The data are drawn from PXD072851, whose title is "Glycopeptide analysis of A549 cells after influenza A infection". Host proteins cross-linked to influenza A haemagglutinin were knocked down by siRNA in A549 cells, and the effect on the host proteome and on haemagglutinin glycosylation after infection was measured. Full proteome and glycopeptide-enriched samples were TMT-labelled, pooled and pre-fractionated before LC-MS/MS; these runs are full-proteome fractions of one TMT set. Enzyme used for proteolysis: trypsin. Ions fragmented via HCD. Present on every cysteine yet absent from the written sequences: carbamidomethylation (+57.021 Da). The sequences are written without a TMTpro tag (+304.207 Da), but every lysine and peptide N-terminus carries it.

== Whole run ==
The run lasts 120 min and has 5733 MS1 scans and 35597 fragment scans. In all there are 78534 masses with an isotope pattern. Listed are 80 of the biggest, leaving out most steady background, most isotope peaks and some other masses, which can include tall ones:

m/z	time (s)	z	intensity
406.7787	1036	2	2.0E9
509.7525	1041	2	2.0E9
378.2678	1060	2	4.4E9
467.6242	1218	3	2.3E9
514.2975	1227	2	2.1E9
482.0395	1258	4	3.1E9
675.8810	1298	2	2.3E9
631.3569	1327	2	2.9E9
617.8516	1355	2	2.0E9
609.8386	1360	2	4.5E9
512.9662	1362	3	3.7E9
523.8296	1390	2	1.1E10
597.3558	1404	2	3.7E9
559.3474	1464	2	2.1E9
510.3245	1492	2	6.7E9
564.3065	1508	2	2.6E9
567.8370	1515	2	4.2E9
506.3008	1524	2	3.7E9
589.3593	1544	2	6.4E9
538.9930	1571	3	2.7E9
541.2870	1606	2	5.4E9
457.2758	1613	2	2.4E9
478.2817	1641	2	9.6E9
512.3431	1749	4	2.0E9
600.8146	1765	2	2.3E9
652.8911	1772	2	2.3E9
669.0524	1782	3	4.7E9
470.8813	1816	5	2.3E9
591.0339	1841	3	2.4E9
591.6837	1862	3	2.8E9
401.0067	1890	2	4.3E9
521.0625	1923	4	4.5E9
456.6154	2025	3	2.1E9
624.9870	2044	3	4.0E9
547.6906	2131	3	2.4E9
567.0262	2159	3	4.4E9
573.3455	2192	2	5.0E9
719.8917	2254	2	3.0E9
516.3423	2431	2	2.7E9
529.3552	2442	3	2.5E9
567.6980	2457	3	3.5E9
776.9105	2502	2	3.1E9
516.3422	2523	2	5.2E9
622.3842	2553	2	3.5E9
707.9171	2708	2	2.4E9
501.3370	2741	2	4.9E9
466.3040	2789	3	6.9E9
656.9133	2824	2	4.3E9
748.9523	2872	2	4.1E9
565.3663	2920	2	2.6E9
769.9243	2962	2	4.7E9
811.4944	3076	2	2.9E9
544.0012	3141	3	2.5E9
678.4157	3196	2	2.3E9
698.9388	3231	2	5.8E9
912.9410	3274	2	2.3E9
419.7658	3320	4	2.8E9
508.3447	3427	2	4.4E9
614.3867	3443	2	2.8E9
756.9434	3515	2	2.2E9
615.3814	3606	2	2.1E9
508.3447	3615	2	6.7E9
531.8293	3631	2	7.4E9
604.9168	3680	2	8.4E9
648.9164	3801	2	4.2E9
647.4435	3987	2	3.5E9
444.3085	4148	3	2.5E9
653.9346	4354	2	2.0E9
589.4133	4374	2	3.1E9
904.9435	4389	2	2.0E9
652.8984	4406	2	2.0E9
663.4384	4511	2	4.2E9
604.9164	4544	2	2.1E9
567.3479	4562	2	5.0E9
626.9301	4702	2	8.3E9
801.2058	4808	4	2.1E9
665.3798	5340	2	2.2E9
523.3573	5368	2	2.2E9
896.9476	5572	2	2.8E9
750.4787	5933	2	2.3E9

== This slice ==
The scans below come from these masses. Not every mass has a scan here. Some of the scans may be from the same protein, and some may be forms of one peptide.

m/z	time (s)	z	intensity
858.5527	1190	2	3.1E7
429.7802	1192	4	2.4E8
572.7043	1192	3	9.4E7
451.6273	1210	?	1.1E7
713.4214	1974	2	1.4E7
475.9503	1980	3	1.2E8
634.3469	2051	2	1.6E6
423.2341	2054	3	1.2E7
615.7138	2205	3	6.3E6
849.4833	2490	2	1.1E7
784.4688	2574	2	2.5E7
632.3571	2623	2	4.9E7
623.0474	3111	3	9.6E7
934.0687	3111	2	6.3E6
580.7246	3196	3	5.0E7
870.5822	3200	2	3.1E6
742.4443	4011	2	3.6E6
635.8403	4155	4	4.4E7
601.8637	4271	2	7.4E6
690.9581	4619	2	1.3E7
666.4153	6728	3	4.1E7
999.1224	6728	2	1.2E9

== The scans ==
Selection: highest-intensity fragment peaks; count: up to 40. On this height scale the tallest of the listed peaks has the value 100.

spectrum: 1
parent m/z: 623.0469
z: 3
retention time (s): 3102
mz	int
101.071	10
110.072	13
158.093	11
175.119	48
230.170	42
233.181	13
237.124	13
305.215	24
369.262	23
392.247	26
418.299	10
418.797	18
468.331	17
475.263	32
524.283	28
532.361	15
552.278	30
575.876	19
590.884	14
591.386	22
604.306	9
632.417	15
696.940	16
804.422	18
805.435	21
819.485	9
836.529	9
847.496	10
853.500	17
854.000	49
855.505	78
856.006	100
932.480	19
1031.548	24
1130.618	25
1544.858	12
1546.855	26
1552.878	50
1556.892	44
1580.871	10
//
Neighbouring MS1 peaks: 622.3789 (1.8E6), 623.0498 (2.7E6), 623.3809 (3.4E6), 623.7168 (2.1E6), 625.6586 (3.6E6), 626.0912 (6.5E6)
Likeliest peptide: KVVQSLEQTAR
Probability correct: 0.99
Annotated peaks: y1 +R = 175.119, y4 +QTA = 475.263, y5 +E = 604.306, y7 +SL = 804.422, y8 +Q = 932.480, y9 +V = 1031.548, y10 +V = 1130.618, b1(2+) +K = 369.262, b2(2+) +V = 418.797, b3(2+) +V = 468.331, b4(2+) +Q = 532.361, b5(2+) +S = 575.876, b6(2+) +L = 632.417, b7(2+) +E = 696.940, y1-NH3 = 158.093, imm(Q) = 101.071, whole tag = 305.215

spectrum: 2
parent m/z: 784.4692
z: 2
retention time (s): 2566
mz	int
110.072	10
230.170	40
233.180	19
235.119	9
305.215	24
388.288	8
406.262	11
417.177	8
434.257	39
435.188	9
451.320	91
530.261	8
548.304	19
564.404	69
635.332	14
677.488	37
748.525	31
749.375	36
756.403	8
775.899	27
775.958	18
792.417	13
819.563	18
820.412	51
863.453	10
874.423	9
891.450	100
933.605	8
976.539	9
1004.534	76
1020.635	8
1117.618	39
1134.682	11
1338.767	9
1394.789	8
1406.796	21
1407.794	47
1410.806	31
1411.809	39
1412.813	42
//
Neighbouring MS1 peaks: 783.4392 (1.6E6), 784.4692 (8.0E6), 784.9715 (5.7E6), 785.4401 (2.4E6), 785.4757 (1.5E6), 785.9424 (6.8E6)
Likeliest peptide: ENSNAAIIK
Probability correct: 0.99
Annotated peaks: y1 +K = 451.320, y2 +I = 564.404, y3 +I = 677.488, y4 +A = 748.525, y5 +A = 819.563, y6 +N = 933.605, y7 +S = 1020.635, y8 +N = 1134.682, b1 +E = 434.257, b2 +N = 548.304, b3 +S = 635.332, b4 +N = 749.375, b5 +A = 820.412, b6 +A = 891.450, b7 +I = 1004.534, b8 +I = 1117.618, b6-NH3 = 874.423, a1 = 406.262, a5 = 792.417, a6 = 863.453, a7 = 976.539, prec-NH3(2+) = 775.958, whole tag = 305.215

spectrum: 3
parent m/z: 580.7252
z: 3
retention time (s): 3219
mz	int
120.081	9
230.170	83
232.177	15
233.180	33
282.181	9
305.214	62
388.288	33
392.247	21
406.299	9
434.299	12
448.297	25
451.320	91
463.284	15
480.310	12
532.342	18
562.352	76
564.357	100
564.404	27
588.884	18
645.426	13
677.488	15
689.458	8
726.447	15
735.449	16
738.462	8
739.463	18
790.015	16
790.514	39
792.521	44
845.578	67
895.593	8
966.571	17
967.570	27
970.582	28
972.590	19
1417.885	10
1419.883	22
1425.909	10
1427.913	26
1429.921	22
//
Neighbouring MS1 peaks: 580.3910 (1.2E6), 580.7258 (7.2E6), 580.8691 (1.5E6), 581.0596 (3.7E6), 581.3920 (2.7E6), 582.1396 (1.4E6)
Likeliest peptide: SAKPALLK
Probability correct: 0.99
Annotated peaks: y1 +K = 451.320, y2 +L = 564.404, y3 +L = 677.488, y5 +PA = 845.578, b1 +S = 392.247, b2 +A = 463.284, b3 +K = 895.593, b3(2+) = 448.297, b5(2+) +PA = 532.342, b6(2+) +L = 588.884, b7(2+) +L = 645.426, PAL internal = 282.181, whole tag = 305.214

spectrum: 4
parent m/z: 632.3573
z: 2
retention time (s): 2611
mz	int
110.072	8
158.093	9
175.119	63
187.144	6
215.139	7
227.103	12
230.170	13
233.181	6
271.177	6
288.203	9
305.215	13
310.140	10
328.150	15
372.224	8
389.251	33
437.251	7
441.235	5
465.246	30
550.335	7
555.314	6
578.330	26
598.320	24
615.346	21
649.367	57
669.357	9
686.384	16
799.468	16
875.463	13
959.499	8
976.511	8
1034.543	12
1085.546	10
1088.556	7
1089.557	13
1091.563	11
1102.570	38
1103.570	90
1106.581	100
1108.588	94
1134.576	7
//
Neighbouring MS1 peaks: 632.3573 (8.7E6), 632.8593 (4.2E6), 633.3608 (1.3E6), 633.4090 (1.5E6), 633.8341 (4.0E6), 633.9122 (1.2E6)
Likeliest peptide: CIAPETLR
Probability correct: 0.99
Annotated peaks: y1 +R = 175.119, y2 +L = 288.203, y3 +T = 389.251, y5 +PE = 615.346, y6 +A = 686.384, y7 +I = 799.468, b1 +C = 465.246, b2 +I = 578.330, b3 +A = 649.367, b5 +PE = 875.463, b6 +T = 976.511, y1-NH3 = 158.093, y2-NH3 = 271.177, y3-NH3 = 372.224, y5-NH3 = 598.320, y6-NH3 = 669.357, a1 = 437.251, a2 = 550.335, TL-CO internal = 187.144, TL internal = 215.139, PE internal = 227.103, PET-H2O internal = 310.140, PET internal = 328.150, PETL internal = 441.235, whole tag = 305.215

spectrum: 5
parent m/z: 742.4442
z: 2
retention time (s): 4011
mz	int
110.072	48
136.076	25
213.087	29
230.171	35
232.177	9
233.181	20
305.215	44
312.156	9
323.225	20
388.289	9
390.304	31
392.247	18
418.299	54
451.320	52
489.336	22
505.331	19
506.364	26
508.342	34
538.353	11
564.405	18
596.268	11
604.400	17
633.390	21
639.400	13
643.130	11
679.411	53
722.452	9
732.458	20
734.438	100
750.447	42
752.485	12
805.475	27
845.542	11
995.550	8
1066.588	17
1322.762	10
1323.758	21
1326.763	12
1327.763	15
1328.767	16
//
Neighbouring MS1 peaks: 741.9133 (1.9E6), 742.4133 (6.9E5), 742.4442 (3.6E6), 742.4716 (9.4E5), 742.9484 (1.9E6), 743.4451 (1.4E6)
Likeliest peptide: IAW(kyn)APEGK
Probability correct: 0.90
Annotated peaks: y1 +K = 451.320, y2 +G = 508.342, y4 +PE = 734.438, y5 +A = 805.475, y6 +W(kyn) = 995.550, y7 +A = 1066.588, b1 +I = 418.299, b2 +A = 489.336, b3 +W(kyn) = 679.411, b4 +A = 750.447, a1 = 390.304, a4 = 722.452, whole tag = 305.215

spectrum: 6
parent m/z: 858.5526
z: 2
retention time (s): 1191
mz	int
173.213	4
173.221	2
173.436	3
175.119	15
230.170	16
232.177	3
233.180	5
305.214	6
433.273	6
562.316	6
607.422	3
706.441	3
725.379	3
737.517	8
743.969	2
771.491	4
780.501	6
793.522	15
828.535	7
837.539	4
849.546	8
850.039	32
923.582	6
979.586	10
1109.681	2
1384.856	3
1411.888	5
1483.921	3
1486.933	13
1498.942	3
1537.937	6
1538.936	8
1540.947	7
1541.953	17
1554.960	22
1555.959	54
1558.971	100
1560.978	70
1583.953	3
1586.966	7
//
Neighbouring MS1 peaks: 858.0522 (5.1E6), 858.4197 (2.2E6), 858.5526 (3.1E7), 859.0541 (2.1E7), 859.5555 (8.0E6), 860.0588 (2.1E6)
Likeliest peptide: KGESVKR
Probability correct: 0.95
Annotated peaks: y1 +R = 175.119, y2 +K = 607.422, y4 +SV = 793.522, y6 +GE = 979.586, b1 +K = 737.517, b3 +GE = 923.582, b5 +SV = 1109.681, b6(2+) +K = 771.491, prec-H2O(2+) = 849.546, prec-NH3(2+) = 850.039, whole tag = 305.214

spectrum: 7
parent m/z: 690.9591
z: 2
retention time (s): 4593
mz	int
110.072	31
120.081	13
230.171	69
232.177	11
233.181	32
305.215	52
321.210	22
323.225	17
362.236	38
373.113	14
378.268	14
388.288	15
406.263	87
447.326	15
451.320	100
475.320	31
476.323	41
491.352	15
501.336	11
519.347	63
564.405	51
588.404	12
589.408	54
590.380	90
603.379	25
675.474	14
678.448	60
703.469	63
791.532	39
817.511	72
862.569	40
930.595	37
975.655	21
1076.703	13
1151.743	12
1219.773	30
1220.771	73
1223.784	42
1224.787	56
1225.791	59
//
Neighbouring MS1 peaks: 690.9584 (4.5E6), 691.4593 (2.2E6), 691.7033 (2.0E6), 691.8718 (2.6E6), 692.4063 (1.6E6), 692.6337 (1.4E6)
Likeliest peptide: TIALNLK
Probability correct: 0.99
Annotated peaks: y1 +K = 451.320, y2 +L = 564.405, y3 +N = 678.448, y4 +L = 791.532, y5 +A = 862.569, y6 +I = 975.655, b1 +T = 406.263, b2 +I = 519.347, b3 +A = 590.380, b4 +L = 703.469, b5 +N = 817.511, b6 +L = 930.595, b2-H2O = 501.336, a1 = 378.268, a2 = 491.352, a4 = 675.474, whole tag = 305.215

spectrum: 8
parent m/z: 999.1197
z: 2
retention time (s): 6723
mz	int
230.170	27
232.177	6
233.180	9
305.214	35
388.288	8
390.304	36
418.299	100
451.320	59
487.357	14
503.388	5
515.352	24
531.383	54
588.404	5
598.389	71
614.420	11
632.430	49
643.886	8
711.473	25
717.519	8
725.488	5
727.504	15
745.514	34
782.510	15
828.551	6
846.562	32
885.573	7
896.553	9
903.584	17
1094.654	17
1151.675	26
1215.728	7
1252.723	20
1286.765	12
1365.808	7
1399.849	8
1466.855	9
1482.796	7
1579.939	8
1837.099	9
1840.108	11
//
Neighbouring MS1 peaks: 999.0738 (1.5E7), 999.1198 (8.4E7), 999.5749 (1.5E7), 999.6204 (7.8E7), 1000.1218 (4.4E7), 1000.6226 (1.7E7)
Likeliest peptide: IITLTGPTNAIFK
Probability correct: 0.99
Annotated peaks: y1 +K = 451.320, y2 +F = 598.389, y3 +I = 711.473, y4 +A = 782.510, y5 +N = 896.553, y7 +PT = 1094.654, y8 +G = 1151.675, y9 +T = 1252.723, y10 +L = 1365.808, y11 +T = 1466.855, y12 +I = 1579.939, b1 +I = 418.299, b2 +I = 531.383, b3 +T = 632.430, b4 +L = 745.514, b5 +T = 846.562, b6 +G = 903.584, b9 +PTN = 1215.728, b10 +A = 1286.765, b11 +I = 1399.849, b3-H2O = 614.420, b4-H2O = 727.504, b5-H2O = 828.551, b6-H2O = 885.573, a1 = 390.304, a2 = 503.388, a4 = 717.519, whole tag = 305.214

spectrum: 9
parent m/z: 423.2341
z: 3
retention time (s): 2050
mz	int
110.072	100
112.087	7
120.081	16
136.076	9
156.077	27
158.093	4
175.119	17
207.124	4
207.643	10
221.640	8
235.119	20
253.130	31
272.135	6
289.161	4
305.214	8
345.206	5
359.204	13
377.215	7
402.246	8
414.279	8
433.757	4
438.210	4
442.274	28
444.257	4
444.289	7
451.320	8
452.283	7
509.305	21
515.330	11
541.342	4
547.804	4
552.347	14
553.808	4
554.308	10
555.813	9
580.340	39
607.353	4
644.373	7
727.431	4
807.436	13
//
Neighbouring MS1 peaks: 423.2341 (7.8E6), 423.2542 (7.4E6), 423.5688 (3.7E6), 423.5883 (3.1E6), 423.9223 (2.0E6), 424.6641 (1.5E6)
Likeliest peptide: FGAHLGQPH
Probability correct: 0.99
Annotated peaks: y1 +H = 156.077, y2 +P = 253.130, y4 +GQ = 438.210, b1 +F = 452.283, b2 +G = 509.305, b3 +A = 580.340, b4(2+) +H = 359.204, b6(2+) +LG = 444.257, y2-H2O = 235.119, b8-H2O(2+) = 547.804, a3 = 552.347, imm(H) = 110.072, imm(F) = 120.081, whole tag = 305.214

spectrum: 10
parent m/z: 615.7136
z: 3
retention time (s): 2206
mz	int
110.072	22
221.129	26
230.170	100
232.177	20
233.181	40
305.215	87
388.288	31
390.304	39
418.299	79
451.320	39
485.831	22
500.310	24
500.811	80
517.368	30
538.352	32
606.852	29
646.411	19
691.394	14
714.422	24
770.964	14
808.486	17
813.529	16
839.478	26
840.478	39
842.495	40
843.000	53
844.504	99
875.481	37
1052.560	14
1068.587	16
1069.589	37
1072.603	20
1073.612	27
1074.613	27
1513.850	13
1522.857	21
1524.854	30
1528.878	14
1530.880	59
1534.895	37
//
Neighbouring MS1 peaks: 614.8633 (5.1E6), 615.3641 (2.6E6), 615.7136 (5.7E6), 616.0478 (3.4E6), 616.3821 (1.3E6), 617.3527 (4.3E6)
Likeliest peptide: IVENDKSK
Probability correct: 0.99
Annotated peaks: y1 +K = 451.320, y2 +S = 538.352, y3(2+) +K = 485.831, y7(2+) = 714.422, b1 +I = 418.299, b2 +V = 517.368, b3 +E = 646.411, b5 +ND = 875.481, a1 = 390.304, whole tag = 305.215

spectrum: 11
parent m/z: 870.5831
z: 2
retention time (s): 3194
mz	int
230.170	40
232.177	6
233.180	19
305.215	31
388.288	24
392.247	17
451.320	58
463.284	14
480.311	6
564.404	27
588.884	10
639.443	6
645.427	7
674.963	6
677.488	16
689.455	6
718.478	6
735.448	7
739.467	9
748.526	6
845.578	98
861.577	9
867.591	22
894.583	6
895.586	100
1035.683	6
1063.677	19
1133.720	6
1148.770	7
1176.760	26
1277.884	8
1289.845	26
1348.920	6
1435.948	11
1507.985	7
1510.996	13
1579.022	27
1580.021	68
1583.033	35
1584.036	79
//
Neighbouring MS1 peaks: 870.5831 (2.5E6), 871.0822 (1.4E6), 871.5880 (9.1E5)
The same neutral mass as scan 3, at another charge and at about the same time. Recurring here: that scan's b2, b3, b6(2+), b7(2+), y1, y2, y3 and y5.
Likeliest peptide: SAKPALLK
Probability correct: 0.99
Annotated peaks: y1 +K = 451.320, y2 +L = 564.404, y3 +L = 677.488, y4 +A = 748.526, y5 +P = 845.578, y6 +K = 1277.884, y6(2+) = 639.443, y7 +A = 1348.920, y7(2+) = 674.963, b1 +S = 392.247, b2 +A = 463.284, b3 +K = 895.586, b5 +PA = 1063.677, b6 +L = 1176.760, b6(2+) = 588.884, b7 +L = 1289.845, b7(2+) = 645.427, a3 = 867.591, a5 = 1035.683, a6 = 1148.770, prec-H2O(2+) = 861.577, whole tag = 305.215

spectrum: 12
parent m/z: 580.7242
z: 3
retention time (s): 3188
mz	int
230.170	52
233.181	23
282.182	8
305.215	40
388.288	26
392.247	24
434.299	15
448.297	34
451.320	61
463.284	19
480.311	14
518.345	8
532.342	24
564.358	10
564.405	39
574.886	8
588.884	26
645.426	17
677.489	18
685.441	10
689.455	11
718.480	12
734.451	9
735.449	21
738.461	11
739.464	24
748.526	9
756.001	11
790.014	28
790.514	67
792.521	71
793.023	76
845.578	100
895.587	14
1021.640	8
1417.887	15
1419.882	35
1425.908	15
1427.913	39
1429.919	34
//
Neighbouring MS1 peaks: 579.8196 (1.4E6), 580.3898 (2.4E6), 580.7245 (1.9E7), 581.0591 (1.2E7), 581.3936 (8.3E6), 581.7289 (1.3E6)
Same neutral mass as scan 11, in a different charge state and at about the same time. Shared peaks include scan 11's b3, b6(2+), b7(2+), y1, y2, y3, y4 and y5.
Likeliest peptide: SAKPALLK
Probability correct: 0.99
Annotated peaks: y1 +K = 451.320, y2 +L = 564.405, y3 +L = 677.489, y4 +A = 748.526, y5 +P = 845.578, b1 +S = 392.247, b2 +A = 463.284, b3 +K = 895.587, b3(2+) = 448.297, b5(2+) +PA = 532.342, b6(2+) +L = 588.884, b7(2+) +L = 645.426, PAL internal = 282.182, whole tag = 305.215

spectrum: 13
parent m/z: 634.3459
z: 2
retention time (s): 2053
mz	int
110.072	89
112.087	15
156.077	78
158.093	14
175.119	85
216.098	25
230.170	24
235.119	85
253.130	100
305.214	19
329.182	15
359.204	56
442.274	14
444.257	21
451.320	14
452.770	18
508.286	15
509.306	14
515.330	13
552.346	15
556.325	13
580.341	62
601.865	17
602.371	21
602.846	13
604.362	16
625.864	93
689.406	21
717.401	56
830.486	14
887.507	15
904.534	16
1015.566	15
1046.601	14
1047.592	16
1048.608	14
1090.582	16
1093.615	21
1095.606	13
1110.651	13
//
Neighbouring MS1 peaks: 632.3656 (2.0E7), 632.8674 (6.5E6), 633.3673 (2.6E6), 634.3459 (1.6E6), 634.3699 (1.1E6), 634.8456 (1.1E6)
The same neutral mass as scan 9, at another charge and at about the same time. Shared peaks include that scan's b2, b3, b4(2+), b6(2+), y1 and y2.
Likeliest peptide: FGAHLGQPH
Probability correct: 0.99
Annotated peaks: y1 +H = 156.077, y2 +P = 253.130, b2 +FG = 509.306, b3 +A = 580.341, b4 +H = 717.401, b4(2+) = 359.204, b5 +L = 830.486, b6 +G = 887.507, b6(2+) = 444.257, b7 +Q = 1015.566, b7(2+) = 508.286, y2-H2O = 235.119, a3 = 552.346, a4 = 689.406, imm(H) = 110.072, whole tag = 305.214

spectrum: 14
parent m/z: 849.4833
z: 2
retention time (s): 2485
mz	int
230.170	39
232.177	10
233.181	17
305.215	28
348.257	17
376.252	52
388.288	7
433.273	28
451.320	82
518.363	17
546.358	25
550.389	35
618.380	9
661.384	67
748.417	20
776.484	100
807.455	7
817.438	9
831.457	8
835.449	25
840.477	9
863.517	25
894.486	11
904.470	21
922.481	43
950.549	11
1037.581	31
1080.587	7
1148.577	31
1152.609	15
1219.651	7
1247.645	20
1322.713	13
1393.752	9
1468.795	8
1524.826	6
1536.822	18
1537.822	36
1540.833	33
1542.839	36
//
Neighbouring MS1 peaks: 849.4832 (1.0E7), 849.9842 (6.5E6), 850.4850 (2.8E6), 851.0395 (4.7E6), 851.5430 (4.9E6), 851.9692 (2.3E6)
Likeliest peptide: AGIDSSSPEVK
Probability correct: 0.99
Annotated peaks: y1 +K = 451.320, y2 +V = 550.389, y4 +PE = 776.484, y5 +S = 863.517, y6 +S = 950.549, y7 +S = 1037.581, y8 +D = 1152.609, y10 +GI = 1322.713, b1 +A = 376.252, b2 +G = 433.273, b3 +I = 546.358, b4 +D = 661.384, b5 +S = 748.417, b6 +S = 835.449, b7 +S = 922.481, b9 +PE = 1148.577, b10 +V = 1247.645, b6-H2O = 817.438, b7-H2O = 904.470, a1 = 348.257, a3 = 518.363, a6 = 807.455, a7 = 894.486, a10 = 1219.651, prec-H2O(2+) = 840.477, whole tag = 305.215

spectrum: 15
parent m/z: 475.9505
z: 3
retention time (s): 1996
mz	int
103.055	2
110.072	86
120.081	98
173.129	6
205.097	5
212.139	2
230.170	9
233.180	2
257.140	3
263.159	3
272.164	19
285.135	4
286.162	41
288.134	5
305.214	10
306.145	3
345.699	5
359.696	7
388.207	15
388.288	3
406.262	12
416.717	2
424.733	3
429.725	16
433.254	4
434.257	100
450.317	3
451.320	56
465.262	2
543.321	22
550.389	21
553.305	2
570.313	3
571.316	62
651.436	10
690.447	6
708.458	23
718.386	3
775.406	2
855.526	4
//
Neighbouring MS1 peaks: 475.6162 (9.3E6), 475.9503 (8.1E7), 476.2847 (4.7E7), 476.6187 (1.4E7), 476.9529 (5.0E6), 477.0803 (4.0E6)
Likeliest peptide: EHFGTVK
Probability correct: 0.99
Annotated peaks: y1 +K = 451.320, y2 +V = 550.389, y3 +T = 651.436, y4 +G = 708.458, y5 +F = 855.526, b1 +E = 434.257, b2 +H = 571.316, b2(2+) = 286.162, b3 +F = 718.386, b3(2+) = 359.696, b4 +G = 775.406, b4(2+) = 388.207, y4-H2O = 690.447, b2-H2O = 553.305, b5-H2O(2+) = 429.725, a1 = 406.262, a2 = 543.321, FG internal = 205.097, HF-CO internal = 257.140, HF internal = 285.135, FGT-H2O internal = 288.134, FGT internal = 306.145, imm(H) = 110.072, imm(F) = 120.081, whole tag = 305.214

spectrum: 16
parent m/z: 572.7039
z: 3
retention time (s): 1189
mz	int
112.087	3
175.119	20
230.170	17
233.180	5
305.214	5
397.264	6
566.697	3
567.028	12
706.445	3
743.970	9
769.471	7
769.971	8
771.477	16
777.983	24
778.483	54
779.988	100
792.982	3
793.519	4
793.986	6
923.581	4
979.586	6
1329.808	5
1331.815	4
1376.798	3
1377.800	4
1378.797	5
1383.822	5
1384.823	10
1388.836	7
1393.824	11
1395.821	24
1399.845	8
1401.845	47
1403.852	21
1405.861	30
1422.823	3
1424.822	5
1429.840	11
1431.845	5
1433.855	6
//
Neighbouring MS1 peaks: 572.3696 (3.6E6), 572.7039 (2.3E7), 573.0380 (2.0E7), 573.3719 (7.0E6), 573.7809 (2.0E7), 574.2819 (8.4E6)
Same neutral mass as scan 6, in a different charge state and at about the same time. Recurring here: that scan's b3, y1, y4 and y6.
Likeliest peptide: KGESVKR
Probability correct: 0.90
Annotated peaks: y1 +R = 175.119, y4 +SVK = 793.519, y4(2+) = 397.264, y6 +GE = 979.586, b3 +KGE = 923.581, prec-H2O(3+) = 566.697, prec-NH3(3+) = 567.028, imm(R-NH3) = 112.087, whole tag = 305.214

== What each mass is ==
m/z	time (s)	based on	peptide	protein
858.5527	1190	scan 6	KGESVKR	PCBP1
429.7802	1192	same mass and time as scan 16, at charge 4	KGESVKR	PCBP1
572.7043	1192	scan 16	KGESVKR	PCBP1
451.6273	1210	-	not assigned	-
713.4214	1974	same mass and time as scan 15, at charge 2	EHFGTVK	TSN
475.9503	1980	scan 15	EHFGTVK	TSN
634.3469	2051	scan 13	FGAHLGQPH	ITGB4
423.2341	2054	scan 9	FGAHLGQPH	ITGB4
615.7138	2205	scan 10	IVENDKSK	SMC2
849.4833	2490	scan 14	AGIDSSSPEVK	PCBP1
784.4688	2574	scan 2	ENSNAAIIK	GTF2H1
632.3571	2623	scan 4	CIAPETLR	SMC2
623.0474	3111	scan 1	KVVQSLEQTAR	TSN
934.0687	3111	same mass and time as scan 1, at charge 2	KVVQSLEQTAR	TSN
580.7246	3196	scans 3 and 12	SAKPALLK	ITGB4
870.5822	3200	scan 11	SAKPALLK	ITGB4
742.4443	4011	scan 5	IAW(kyn)APEGK	GTF2H1
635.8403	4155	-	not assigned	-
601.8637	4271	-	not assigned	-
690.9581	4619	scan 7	TIALNLK	GTF2H1 (or a close relative)
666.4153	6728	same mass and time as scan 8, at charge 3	IITLTGPTNAIFK	PCBP1
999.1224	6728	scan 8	IITLTGPTNAIFK	PCBP1

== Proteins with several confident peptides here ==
- Scans 1 and 15: 2 peptides of Translin (TSN, Q15631). These scans cover residues 26-36 and 63-69 of its 228 residues.
- Scans 2, 5 and 7: 3 peptides of General transcription factor IIH subunit 1 (GTF2H1, P32780). These scans cover residues 31-38, 297-305 and 371-377 of its 548 residues. 1 of the peptides could also come from a close relative.
- Scans 3, 9, 11, 12 and 13: 2 peptides of Integrin beta-4 (ITGB4, P16144). These scans cover residues 893-900 and 1088-1096 of its 1822 residues.
- Scans 4 and 10: 2 peptides of Structural maintenance of chromosomes protein 2 (SMC2, O95347). These scans cover residues 585-592 and 1007-1014 of its 1197 residues.
- Scans 6, 8, 14 and 16: 3 peptides of Poly(rC)-binding protein 1 (PCBP1, Q15365). These scans cover residues 32-38, 58-70 and 258-268 of its 356 residues.